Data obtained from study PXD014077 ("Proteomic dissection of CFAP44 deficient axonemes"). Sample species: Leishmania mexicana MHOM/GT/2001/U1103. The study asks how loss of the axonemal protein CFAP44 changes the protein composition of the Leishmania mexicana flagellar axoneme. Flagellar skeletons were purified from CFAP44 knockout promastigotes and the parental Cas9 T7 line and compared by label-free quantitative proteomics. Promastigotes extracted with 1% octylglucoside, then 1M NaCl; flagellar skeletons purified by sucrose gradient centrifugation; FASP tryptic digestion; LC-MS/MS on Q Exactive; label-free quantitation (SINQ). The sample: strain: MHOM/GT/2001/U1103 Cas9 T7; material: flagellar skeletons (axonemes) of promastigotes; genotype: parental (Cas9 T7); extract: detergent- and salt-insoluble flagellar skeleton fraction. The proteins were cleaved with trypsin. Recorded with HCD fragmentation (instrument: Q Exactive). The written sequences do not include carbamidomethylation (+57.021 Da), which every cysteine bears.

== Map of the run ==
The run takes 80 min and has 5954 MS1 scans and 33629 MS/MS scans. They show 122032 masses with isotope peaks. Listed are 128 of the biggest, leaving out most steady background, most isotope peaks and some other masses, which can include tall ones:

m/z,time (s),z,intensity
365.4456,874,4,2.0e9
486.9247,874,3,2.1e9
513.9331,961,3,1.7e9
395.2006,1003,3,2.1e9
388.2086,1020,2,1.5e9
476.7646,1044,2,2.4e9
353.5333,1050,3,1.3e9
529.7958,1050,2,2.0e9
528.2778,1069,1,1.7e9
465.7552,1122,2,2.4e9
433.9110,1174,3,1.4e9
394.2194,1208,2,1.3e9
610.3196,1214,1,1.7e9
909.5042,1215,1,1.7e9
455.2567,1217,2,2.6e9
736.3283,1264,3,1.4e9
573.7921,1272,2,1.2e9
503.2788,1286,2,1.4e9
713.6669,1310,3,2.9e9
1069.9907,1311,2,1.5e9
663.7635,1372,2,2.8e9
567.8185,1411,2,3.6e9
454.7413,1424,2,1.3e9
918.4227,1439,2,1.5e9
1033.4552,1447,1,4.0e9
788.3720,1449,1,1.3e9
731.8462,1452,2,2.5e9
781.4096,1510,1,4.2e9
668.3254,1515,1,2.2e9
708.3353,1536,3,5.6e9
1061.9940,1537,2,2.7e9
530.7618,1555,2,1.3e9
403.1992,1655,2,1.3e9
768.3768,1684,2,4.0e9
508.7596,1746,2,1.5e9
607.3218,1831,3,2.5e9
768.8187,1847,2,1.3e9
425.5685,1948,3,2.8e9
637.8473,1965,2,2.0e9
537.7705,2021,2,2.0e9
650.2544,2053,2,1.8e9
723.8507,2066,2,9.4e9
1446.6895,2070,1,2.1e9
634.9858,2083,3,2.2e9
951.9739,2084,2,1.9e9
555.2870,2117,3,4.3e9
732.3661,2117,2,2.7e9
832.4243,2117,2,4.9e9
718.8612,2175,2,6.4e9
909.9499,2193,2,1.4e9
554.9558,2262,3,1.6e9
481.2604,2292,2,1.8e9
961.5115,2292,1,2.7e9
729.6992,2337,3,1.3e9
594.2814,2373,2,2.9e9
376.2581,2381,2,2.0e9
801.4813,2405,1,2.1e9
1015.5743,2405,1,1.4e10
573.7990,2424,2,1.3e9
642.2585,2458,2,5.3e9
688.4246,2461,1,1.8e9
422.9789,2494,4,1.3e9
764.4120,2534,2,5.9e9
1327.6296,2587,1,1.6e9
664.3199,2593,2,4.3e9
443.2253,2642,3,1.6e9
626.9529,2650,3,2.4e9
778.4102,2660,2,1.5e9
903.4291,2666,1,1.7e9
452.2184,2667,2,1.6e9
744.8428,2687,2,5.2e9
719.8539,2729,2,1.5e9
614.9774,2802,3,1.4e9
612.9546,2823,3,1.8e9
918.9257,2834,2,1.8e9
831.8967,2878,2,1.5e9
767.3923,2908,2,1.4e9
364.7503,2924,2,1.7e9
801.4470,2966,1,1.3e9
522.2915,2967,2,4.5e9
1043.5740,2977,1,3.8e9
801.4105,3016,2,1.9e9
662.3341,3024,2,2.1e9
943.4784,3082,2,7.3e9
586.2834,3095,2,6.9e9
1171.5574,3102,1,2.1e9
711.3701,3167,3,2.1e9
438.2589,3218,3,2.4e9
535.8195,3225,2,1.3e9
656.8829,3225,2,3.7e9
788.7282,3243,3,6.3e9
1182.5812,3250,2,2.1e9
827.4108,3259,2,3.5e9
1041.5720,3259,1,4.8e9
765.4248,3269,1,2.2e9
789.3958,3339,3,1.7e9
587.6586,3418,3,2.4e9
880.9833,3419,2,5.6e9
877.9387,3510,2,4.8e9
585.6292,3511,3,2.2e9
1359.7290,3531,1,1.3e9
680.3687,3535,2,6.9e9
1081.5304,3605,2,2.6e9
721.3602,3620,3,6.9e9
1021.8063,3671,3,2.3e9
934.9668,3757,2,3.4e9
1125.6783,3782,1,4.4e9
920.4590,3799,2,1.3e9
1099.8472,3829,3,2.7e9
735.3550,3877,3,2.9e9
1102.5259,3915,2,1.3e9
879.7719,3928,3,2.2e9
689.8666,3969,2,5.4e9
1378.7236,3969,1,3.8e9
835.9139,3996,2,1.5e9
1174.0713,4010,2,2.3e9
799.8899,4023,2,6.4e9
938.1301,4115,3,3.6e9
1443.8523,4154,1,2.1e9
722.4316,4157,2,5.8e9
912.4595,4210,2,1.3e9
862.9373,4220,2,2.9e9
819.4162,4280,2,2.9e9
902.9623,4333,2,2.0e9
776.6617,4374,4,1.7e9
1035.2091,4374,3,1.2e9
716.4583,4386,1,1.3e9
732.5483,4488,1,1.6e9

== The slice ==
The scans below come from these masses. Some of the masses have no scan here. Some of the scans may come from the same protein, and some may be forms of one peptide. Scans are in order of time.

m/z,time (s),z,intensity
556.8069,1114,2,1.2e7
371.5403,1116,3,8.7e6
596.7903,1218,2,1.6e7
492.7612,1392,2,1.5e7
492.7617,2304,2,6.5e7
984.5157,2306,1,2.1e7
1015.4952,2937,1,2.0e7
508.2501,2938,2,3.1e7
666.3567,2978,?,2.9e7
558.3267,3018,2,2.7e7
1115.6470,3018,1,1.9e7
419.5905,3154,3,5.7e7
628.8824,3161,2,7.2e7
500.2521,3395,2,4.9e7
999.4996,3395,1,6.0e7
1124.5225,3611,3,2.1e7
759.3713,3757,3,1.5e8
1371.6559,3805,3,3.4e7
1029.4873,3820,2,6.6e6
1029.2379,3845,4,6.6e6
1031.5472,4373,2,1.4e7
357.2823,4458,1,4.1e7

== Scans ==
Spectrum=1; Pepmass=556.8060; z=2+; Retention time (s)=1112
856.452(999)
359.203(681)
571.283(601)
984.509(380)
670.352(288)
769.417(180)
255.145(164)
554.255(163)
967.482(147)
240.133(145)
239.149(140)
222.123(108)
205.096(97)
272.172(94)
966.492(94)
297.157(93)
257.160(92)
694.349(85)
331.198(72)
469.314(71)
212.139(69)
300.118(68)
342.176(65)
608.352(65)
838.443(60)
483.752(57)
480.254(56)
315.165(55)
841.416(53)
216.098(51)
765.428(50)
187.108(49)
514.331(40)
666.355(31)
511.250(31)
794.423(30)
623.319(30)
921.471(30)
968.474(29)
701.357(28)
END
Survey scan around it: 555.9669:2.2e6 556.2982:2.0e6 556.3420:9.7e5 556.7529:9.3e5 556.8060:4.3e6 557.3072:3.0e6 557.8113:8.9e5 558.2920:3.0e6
Leading candidate: KQSVVPDSPR
Estimated confidence: 99%
Other possibilities: none
From: EF-hand domain-containing protein (LMXM_24_1560, E9AX01)
Peak labels: internal-SV at 187.108, internal-QS at 216.098, b2-H2O at 239.149, b2-NH3 at 240.133, y2-NH3 at 255.145, b2 at 257.160, y2 at 272.172, internal-QSV-H2O at 297.157, internal-PDS at 300.118, internal-QSV at 315.165, y3-NH3 at 342.176, y3 at 359.203, y9-H2O^2 at 483.752, y5-NH3 at 554.255, y5 at 571.283, y6 at 670.352, y7 at 769.417, y8-H2O at 838.443, y8 at 856.452, b9-NH3 at 921.471, y9-H2O at 966.492, y9-NH3 at 967.482, y9 at 984.509

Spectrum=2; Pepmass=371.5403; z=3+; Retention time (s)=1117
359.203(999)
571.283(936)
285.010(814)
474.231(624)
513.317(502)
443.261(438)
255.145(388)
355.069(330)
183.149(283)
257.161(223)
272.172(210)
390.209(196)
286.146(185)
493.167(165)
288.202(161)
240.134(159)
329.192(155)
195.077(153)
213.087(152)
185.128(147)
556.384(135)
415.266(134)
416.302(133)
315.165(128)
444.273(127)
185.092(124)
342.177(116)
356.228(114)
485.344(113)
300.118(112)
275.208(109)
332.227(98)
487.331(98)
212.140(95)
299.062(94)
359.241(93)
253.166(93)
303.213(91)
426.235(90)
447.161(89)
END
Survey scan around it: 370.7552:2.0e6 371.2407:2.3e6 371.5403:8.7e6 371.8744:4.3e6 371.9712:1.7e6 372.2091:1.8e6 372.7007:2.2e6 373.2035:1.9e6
The same neutral mass as scan 1, in a different charge state and at about the same time. The peaks in common include that scan's b2, y2, y3 and y5.
Leading candidate: KQSVVPDSPR
Estimated confidence: 99%
Other possibilities: none
From: EF-hand domain-containing protein (LMXM_24_1560, E9AX01)
Peak labels: internal-SP at 185.092, internal-PD at 213.087, b2-NH3 at 240.134, y2-NH3 at 255.145, b2 at 257.161, y2 at 272.172, y5^2 at 286.146, internal-PDS at 300.118, internal-QSV at 315.165, y3-NH3 at 342.177, y3 at 359.203, a4 at 415.266, b4-NH3 at 426.235, b4 at 443.261, y4 at 474.231, y5 at 571.283

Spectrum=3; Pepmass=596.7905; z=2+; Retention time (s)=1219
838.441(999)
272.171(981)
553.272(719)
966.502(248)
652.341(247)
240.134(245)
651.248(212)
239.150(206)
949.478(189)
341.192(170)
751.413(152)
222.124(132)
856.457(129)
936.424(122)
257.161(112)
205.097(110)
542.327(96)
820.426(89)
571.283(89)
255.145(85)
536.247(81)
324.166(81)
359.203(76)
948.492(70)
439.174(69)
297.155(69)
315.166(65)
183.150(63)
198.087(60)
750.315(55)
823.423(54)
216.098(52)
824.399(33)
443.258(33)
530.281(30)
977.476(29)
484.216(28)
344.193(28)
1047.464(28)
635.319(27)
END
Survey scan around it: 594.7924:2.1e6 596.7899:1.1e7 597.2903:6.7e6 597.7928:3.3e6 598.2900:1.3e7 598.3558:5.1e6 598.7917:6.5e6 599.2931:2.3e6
Against scan 2, the neutral mass is about 79.97 Da heavier. Shared peaks include that scan's b2, b4 and y2. Moved by the same mass: that scan's y3 to 439.174, y5 to 651.248.
Leading candidate: KQSVVPDS[Phospho]PR
Estimated confidence: 99%
Other possibilities: none
From: EF-hand domain-containing protein (LMXM_24_1560, E9AX01)
Peak labels: internal-QS-H2O at 198.087, internal-QS at 216.098, b2-H2O at 239.150, b2-NH3 at 240.134, y2-NH3 at 255.145, b2 at 257.161, y2 at 272.171, internal-QSV-H2O at 297.155, internal-QSV at 315.166, y3-H3PO4 at 341.192, b3 at 344.193, y3 at 439.174, b4 at 443.258, b5 at 542.327, y5-H3PO4 at 553.272, y5 at 651.248, y6-H3PO4 at 652.341, y6 at 750.315, y7-H3PO4 at 751.413, b8-H3PO4 at 823.423, y8-H3PO4 at 838.441, y8 at 936.424, y9-H3PO4 at 966.502, y9-NH3 at 1047.464

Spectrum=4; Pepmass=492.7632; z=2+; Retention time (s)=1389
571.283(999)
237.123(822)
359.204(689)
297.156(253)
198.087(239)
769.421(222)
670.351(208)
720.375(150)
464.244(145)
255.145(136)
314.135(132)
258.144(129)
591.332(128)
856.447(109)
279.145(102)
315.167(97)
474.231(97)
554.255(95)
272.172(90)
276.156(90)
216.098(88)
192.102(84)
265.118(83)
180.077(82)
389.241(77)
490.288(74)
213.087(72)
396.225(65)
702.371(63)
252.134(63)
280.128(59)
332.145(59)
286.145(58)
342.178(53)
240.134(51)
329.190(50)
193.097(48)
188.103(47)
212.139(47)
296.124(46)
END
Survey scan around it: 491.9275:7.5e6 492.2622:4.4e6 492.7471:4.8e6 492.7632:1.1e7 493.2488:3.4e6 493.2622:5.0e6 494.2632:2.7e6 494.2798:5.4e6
Against scan 1, this peptide measures about 128.09 Da lighter. Shared peaks include scan 1's y2, y3, y5, y6, y7 and y8.
Leading candidate: QSVVPDSPR
Estimated confidence: 90%
Other possibilities: none
From: EF-hand domain-containing protein (LMXM_24_1560, E9AX01)
Peak labels: a2 at 188.103, b2-H2O at 198.087, internal-PD at 213.087, b2 at 216.098, y2-NH3 at 255.145, y2 at 272.172, y5^2 at 286.145, b3-H2O at 297.156, b3 at 315.167, y3-NH3 at 342.178, y3 at 359.204, b4-H2O at 396.225, y4 at 474.231, y5-NH3 at 554.255, y5 at 571.283, y6 at 670.351, y7 at 769.421, y8 at 856.447
Probably co-isolated: TYETTLEK, charge 2, m/z 492.75; its peaks: b2 at 265.118, y2 at 276.156, y3 at 389.241, y4 at 490.288, y5 at 591.332, y6 at 720.375

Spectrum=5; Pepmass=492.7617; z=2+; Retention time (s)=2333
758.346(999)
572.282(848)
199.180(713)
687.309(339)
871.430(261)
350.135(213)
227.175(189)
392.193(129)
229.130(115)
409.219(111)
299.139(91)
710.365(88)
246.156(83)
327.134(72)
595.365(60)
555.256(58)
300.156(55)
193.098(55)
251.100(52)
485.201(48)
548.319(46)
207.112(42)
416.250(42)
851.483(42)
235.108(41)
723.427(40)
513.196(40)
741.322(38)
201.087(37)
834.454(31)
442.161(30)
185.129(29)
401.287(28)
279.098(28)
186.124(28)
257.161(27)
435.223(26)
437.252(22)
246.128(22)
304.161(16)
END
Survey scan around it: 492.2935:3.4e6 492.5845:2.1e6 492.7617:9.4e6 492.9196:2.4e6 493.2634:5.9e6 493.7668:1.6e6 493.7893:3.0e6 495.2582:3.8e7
Leading candidate: LLADYYAR
Estimated confidence: 99%
Other possibilities: none
From: EF-hand domain-containing protein (LMXM_24_1560, E9AX01)
Peak labels: internal-LA at 185.129, a2 at 199.180, internal-YA-CO at 207.112, b2 at 227.175, y2-NH3 at 229.130, internal-YA at 235.108, y2 at 246.156, internal-DY-CO at 251.100, internal-DY at 279.098, internal-YY-CO at 299.139, internal-LAD at 300.156, internal-YY at 327.134, internal-ADY at 350.135, y3-NH3 at 392.193, y3 at 409.219, internal-DYY at 442.161, internal-ADYY at 513.196, y4-NH3 at 555.256, y4 at 572.282, y5 at 687.309, y6-NH3 at 741.322, y6 at 758.346, y7 at 871.430

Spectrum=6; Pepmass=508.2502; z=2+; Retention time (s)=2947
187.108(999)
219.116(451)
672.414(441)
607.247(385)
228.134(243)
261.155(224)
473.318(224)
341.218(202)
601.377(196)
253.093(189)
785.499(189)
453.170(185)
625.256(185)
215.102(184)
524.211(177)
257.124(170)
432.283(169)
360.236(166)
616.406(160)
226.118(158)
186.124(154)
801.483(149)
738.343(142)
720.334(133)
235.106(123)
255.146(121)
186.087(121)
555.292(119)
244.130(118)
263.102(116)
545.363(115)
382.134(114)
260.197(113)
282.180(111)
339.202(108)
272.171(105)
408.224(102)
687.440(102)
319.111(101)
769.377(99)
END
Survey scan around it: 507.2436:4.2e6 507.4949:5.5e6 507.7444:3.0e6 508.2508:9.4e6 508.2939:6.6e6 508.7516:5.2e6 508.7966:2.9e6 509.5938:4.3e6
Leading candidate: M[Oxidation]VVDFFNK
Estimated confidence: 90%
Other possibilities: none
From: EF-hand domain-containing protein (LMXM_24_1560, E9AX01)
Peak labels: a2 at 219.116, y2-NH3 at 244.130, y2 at 261.155, b3-CH4SO at 282.180, y3 at 408.224, y4 at 555.292, y6 at 769.377

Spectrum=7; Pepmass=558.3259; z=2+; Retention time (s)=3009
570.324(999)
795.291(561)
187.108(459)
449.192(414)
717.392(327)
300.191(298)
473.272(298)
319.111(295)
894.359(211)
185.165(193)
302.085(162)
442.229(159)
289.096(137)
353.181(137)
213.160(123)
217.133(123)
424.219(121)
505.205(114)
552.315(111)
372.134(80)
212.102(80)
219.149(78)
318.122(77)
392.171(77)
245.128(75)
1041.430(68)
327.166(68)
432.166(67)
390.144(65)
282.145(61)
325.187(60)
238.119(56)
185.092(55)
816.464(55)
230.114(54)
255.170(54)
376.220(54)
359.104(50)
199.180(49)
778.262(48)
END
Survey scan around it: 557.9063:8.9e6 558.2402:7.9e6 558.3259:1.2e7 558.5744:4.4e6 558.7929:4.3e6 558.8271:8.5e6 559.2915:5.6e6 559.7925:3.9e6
Leading candidate: SVLVFPPSAAK
Estimated confidence: 99%
Other possibilities: none
From: EF-hand domain-containing protein (LMXM_24_1560, E9AX01)
Peak labels: b2 at 187.108, internal-SAA-H2O at 212.102, internal-SAA at 230.114, internal-PPS at 282.145, b3 at 300.191, internal-PSAA at 327.166, internal-PPSA at 353.181, y4 at 376.220, internal-PPSAA at 424.219, y5 at 473.272, y6-H2O at 552.315, y6 at 570.324, y7 at 717.392, y8 at 816.464

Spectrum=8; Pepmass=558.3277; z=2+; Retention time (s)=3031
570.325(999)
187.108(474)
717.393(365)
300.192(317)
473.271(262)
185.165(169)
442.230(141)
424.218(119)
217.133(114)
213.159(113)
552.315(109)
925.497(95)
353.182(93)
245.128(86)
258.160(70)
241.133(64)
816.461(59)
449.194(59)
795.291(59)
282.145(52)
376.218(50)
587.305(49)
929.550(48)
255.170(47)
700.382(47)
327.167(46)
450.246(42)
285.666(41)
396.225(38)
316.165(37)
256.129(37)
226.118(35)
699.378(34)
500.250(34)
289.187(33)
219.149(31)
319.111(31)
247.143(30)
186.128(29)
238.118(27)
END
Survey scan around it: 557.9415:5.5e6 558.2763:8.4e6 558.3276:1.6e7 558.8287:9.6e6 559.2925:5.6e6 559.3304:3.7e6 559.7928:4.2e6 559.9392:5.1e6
Same precursor as scan 7 and at about the same time. Recurring here: scan 7's b2, b3, y4, y5, y6, y7 and y8.
Leading candidate: SVLVFPPSAAK
Estimated confidence: 99%
Other possibilities: none
From: EF-hand domain-containing protein (LMXM_24_1560, E9AX01)
Peak labels: internal-VL-CO at 185.165, b2 at 187.108, internal-VL at 213.159, internal-FP-CO at 217.133, internal-VF-CO at 219.149, internal-PSA-H2O at 238.118, internal-FP at 245.128, internal-VF at 247.143, internal-PSA at 256.129, internal-PPS at 282.145, y6^2 at 285.666, y3 at 289.187, b3 at 300.192, internal-PSAA at 327.167, internal-PPSA at 353.182, y4 at 376.218, internal-PPSAA at 424.218, y5 at 473.271, y6-H2O at 552.315, y6 at 570.325, y7-H2O at 699.378, y7 at 717.393, y8 at 816.461, y9 at 929.550

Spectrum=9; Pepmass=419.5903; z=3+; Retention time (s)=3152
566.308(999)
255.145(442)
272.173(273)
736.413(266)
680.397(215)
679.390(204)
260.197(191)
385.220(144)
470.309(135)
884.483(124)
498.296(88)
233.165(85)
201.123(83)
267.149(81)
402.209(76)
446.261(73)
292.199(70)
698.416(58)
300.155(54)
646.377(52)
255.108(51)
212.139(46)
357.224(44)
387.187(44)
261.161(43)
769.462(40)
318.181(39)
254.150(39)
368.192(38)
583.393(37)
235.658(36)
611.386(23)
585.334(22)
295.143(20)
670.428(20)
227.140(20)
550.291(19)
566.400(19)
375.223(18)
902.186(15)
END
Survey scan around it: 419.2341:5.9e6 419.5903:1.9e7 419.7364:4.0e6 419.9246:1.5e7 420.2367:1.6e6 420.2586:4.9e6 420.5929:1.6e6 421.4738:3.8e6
Leading candidate: IDRLISLADIK
Estimated confidence: 99%
Other possibilities: none
From: EF-hand domain-containing protein (LMXM_24_1560, E9AX01)
Peak labels: a2 at 201.123, y2 at 260.197, internal-LAD at 300.155, a3 at 357.224, b3-NH3 at 368.192, y3 at 375.223, b3 at 385.220, internal-SLAD at 387.187, y4 at 446.261, internal-RLIS at 470.309, a5 at 583.393, b5 at 611.386, y6 at 646.377, a6 at 670.428, b6 at 698.416

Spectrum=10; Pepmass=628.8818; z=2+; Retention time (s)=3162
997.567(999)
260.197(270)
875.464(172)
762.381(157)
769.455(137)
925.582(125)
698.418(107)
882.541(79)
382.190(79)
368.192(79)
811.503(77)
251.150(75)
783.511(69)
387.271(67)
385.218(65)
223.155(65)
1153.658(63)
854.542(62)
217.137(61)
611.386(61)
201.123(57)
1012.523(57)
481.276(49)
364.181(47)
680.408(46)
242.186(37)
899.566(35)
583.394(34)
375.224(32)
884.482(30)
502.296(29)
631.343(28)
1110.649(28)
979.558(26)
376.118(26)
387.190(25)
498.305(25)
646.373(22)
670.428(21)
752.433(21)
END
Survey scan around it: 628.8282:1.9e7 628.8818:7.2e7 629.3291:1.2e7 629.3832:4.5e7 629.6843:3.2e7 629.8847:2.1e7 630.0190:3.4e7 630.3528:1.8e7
The same neutral mass as scan 9, in a different charge state and at about the same time. The peaks in common include scan 9's b3, b5, b6, y2, y3 and y6.
Leading candidate: IDRLISLADIK
Estimated confidence: 99%
Other possibilities: none
From: EF-hand domain-containing protein (LMXM_24_1560, E9AX01)
Peak labels: a2 at 201.123, y2-H2O at 242.186, y2 at 260.197, b3-NH3 at 368.192, y3 at 375.224, b3 at 385.218, internal-SLAD at 387.190, b4-NH3 at 481.276, b4 at 498.305, a5 at 583.394, b5 at 611.386, y6 at 646.373, a6 at 670.428, b6-H2O at 680.408, b6 at 698.418, a7 at 783.511, b7 at 811.503, y8-H2O at 854.542, b8 at 882.541, b9-H2O at 979.558, b9 at 997.567, b10 at 1110.649

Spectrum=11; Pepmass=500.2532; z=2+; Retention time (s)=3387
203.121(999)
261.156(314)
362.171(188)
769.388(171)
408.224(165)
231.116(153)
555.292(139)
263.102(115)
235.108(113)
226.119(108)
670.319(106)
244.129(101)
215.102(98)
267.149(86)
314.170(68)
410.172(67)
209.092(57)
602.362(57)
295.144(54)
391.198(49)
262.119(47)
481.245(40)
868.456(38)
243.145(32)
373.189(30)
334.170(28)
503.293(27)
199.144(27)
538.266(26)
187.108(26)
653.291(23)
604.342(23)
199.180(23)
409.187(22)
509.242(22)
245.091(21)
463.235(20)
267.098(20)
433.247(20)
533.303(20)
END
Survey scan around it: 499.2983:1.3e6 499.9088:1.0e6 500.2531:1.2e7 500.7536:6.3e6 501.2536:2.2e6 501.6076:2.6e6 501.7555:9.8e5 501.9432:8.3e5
Relative to scan 6, the neutral mass is about 15.99 Da lighter. Recurring here: scan 6's y2, y3, y4 and y6.
Leading candidate: MVVDFFNK
Estimated confidence: 99%
Other possibilities: none
From: EF-hand domain-containing protein (LMXM_24_1560, E9AX01)
Peak labels: internal-VD-CO at 187.108, internal-VV at 199.144, a2 at 203.121, internal-VD at 215.102, b2 at 231.116, internal-DF-CO at 235.108, y2-H2O at 243.145, y2-NH3 at 244.129, y2 at 261.156, internal-FN at 262.119, internal-DF at 263.102, internal-FF-CO at 267.149, internal-FF at 295.144, internal-VVD at 314.170, internal-VDF at 362.171, y3-NH3 at 391.198, y3 at 408.224, internal-FFN at 409.187, internal-DFF at 410.172, internal-VDFF at 509.242, y4-NH3 at 538.266, y4 at 555.292, y5-NH3 at 653.291, y5 at 670.319, y6 at 769.388, y7 at 868.456

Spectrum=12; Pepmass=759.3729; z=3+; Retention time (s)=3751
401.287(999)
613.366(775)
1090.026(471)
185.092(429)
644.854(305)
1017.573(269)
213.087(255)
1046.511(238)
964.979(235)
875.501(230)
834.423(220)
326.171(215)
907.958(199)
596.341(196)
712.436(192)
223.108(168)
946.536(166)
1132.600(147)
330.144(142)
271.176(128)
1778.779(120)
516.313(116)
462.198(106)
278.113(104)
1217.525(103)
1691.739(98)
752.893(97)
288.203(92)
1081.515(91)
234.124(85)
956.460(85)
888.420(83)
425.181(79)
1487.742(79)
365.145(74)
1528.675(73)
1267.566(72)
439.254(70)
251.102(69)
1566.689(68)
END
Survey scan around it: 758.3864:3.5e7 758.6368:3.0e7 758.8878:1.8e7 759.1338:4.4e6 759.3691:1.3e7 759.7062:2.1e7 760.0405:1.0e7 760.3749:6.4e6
Leading candidate: PSYNFYTDRDAAYVPDILR
Estimated confidence: 99%
Other possibilities: none
From: EF-hand domain-containing protein (LMXM_24_1560, E9AX01)
Peak labels: b2 at 185.092, internal-PD at 213.087, internal-SY-CO at 223.108, internal-SY at 251.102, y2-NH3 at 271.176, internal-YN at 278.113, y2 at 288.203, internal-PDI at 326.171, b3-H2O at 330.144, internal-SYN at 365.145, y3 at 401.287, internal-YNF at 425.181, internal-PDIL at 439.254, b4 at 462.198, y4 at 516.313, y5-NH3 at 596.341, y5 at 613.366, y11^2 at 644.854, y6 at 712.436, y13^2 at 752.893, y14^2 at 834.423, y7 at 875.501, y15^2 at 907.958, y8 at 946.536, y16-NH3^2 at 956.460, y16^2 at 964.979, y9 at 1017.573, y17^2 at 1046.511, y18-NH3^2 at 1081.515, y18^2 at 1090.026, y10 at 1132.600, y13-NH3 at 1487.742

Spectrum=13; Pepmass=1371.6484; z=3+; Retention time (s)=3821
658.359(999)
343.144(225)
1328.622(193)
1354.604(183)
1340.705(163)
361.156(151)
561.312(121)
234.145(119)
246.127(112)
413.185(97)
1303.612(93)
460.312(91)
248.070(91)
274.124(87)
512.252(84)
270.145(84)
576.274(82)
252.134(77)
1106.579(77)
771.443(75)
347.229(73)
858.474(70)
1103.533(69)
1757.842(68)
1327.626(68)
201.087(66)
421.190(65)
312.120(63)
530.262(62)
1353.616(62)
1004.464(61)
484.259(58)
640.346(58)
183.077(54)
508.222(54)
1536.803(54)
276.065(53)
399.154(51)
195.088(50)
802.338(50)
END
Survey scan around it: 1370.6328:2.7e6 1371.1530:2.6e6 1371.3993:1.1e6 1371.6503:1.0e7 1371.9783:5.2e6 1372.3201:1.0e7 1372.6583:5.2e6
Leading candidate: LSCLFSGGASTTGNSISSADVVQDSSDQPHTFSLPPSMVK isolated at M+1
Estimated confidence: 55%
Other possibilities: something unlisted - 45%
From: EF-hand domain-containing protein (LMXM_24_1560, E9AX01), if the peptide is right
Peak labels: internal-CL-CO at 246.127, internal-SC at 248.070, internal-CL at 274.124, b3-H2O at 343.144, b3 at 361.156, internal-PPSM at 413.185, internal-CLF at 421.190, internal-SCLF at 508.222, internal-PPSMV at 512.252, y5 at 561.312, y6-H2O at 640.346, y6 at 658.359, y7 at 771.443, y8 at 858.474, y10 at 1106.579, y25-H2O^2 at 1327.626, y12 at 1340.705, b14 at 1353.616, y16 at 1757.842

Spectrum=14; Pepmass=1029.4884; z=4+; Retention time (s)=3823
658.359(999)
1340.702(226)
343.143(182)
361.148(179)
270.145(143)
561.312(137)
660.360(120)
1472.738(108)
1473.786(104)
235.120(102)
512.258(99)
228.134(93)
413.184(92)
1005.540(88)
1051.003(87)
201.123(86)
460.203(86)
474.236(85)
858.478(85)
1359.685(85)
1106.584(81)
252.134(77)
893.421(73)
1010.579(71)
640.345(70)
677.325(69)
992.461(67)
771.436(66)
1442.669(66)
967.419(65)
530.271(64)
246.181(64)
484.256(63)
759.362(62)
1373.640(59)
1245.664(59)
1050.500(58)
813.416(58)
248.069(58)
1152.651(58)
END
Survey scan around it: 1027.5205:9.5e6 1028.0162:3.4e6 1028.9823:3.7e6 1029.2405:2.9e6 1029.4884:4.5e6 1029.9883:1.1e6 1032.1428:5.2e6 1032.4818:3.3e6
Leading candidate: LSCLFSGGASTTGNSISSADVVQDSSDQPHTFSLPPSMVK isolated at M+3
Estimated confidence: 75%
Other possibilities: LSCLFSGGASTTGN[Deamidated]SISSADVVQDSSDQPHTFSLPPSMVK isolated at M+2 - 10%; something unlisted - 15%
The 1 Da shift has two readings: isotope or deamidation.
From: EF-hand domain-containing protein (LMXM_24_1560, E9AX01)
Peak labels (best match): b2 at 201.123, internal-VQ at 228.134, internal-PH at 235.120, y2 at 246.181, internal-SC at 248.069, b3-H2O at 343.143, b3 at 361.148, internal-PPSM at 413.184, b4 at 474.236, y5 at 561.312, y6-H2O at 640.345, y6 at 658.359, y7 at 771.436, y8 at 858.478, b9 at 893.421, y18-NH3^2 at 992.461, y9 at 1005.540, y19^2 at 1050.500, y19^2 iso1 at 1051.003, y10 at 1106.584, y12 at 1340.702

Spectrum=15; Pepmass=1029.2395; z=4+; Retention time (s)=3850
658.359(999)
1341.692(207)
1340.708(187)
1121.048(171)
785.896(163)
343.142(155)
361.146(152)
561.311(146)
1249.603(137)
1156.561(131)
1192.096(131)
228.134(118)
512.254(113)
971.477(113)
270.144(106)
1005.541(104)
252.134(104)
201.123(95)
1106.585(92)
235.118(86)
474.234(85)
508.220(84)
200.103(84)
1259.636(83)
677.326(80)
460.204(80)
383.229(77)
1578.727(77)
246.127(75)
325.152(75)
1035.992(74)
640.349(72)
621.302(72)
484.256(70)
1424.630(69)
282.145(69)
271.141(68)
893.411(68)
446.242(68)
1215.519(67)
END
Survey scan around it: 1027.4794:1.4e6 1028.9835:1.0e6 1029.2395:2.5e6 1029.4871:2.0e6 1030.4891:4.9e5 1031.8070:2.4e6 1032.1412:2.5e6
Leading candidate: LSCLFSGGASTTGNSISSADVVQDSSDQPHTFSLPPSMVK isolated at M+2
Estimated confidence: 55%
Other possibilities: something unlisted - 45%
From: EF-hand domain-containing protein (LMXM_24_1560, E9AX01), if the peptide is right
Peak labels: b2 at 201.123, internal-VQ at 228.134, internal-PH at 235.118, internal-PPS at 282.145, b3-H2O at 343.142, y4-H2O at 446.242, b4 at 474.234, internal-SCLF at 508.220, internal-PPSMV at 512.254, y5 at 561.311, b5 at 621.302, y6-H2O at 640.349, y6 at 658.359, b9 at 893.411, y9 at 1005.541, y10 at 1106.585, y12 at 1340.708

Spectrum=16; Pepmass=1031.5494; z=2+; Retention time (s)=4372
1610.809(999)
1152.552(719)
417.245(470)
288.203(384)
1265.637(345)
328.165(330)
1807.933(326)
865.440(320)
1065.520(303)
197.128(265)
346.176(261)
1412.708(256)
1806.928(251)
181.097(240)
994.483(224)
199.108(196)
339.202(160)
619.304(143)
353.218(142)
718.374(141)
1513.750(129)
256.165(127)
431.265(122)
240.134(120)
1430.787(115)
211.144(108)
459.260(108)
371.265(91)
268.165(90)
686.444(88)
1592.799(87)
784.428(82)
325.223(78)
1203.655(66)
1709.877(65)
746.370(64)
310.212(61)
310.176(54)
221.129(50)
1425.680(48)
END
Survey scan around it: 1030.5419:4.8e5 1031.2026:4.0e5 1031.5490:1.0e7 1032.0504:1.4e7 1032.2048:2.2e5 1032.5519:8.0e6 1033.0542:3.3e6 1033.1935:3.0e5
Leading candidate: AAIPVPTFLSAEFVSDLER
Estimated confidence: 99%
Other possibilities: none
From: EF-hand domain-containing protein (LMXM_24_1560, E9AX01)
Peak labels: internal-PT-H2O at 181.097, internal-PV at 197.128, internal-PT at 199.108, internal-IP at 211.144, b3 at 256.165, internal-IPV at 310.212, a4 at 325.223, internal-PTF-H2O at 328.165, internal-PTF at 346.176, b4 at 353.218, y3 at 417.245, internal-PTFL at 459.260, y5 at 619.304, y6 at 718.374, y7 at 865.440, y8 at 994.483, y9 at 1065.520, y10 at 1152.552, y11 at 1265.637, y12 at 1412.708, y13 at 1513.750, y14-H2O at 1592.799, y14 at 1610.809, y15 at 1709.877, y16 at 1806.928, y16 iso1 at 1807.933

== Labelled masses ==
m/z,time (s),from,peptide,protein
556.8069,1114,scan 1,KQSVVPDSPR,EF-hand domain-containing protein (E9AX01)
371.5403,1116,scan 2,KQSVVPDSPR,EF-hand domain-containing protein (E9AX01)
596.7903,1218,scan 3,KQSVVPDS[Phospho]PR,EF-hand domain-containing protein (E9AX01)
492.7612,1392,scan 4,QSVVPDSPR,EF-hand domain-containing protein (E9AX01)
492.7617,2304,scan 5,LLADYYAR,EF-hand domain-containing protein (E9AX01)
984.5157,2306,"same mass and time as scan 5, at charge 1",LLADYYAR,EF-hand domain-containing protein (E9AX01)
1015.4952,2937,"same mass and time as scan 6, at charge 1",M[Oxidation]VVDFFNK,EF-hand domain-containing protein (E9AX01)
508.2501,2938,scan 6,M[Oxidation]VVDFFNK,EF-hand domain-containing protein (E9AX01)
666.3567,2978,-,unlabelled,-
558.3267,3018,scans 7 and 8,SVLVFPPSAAK,EF-hand domain-containing protein (E9AX01)
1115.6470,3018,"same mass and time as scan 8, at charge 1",SVLVFPPSAAK,EF-hand domain-containing protein (E9AX01)
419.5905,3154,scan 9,IDRLISLADIK,EF-hand domain-containing protein (E9AX01)
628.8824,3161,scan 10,IDRLISLADIK,EF-hand domain-containing protein (E9AX01)
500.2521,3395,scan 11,MVVDFFNK,EF-hand domain-containing protein (E9AX01)
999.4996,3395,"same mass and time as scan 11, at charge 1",MVVDFFNK,EF-hand domain-containing protein (E9AX01)
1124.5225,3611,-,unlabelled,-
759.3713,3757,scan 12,PSYNFYTDRDAAYVPDILR,EF-hand domain-containing protein (E9AX01)
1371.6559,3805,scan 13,LSCLFSGGASTTGNSISSADVVQDSSDQPHTFSLPPSMVK isolated at M+1 (uncertain),"EF-hand domain-containing protein (E9AX01), if the peptide is right"
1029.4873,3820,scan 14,LSCLFSGGASTTGNSISSADVVQDSSDQPHTFSLPPSMVK isolated at M+3 (uncertain),EF-hand domain-containing protein (E9AX01)
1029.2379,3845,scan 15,LSCLFSGGASTTGNSISSADVVQDSSDQPHTFSLPPSMVK isolated at M+2 (uncertain),"EF-hand domain-containing protein (E9AX01), if the peptide is right"
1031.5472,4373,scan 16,AAIPVPTFLSAEFVSDLER,EF-hand domain-containing protein (E9AX01)
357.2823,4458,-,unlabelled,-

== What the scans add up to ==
- Scans 1, 2, 3, 4, 5, 6, 7, 8, 9, 10, 11, 12, 14 and 16: 9 peptides of EF-hand domain-containing protein (LMXM_24_1560, E9AX01). These scans cover residues 379-408, 419-466, 475-484, 494-512, 517-524 and 552-562 of its 600 residues. Scans 13 and 15 may belong here too.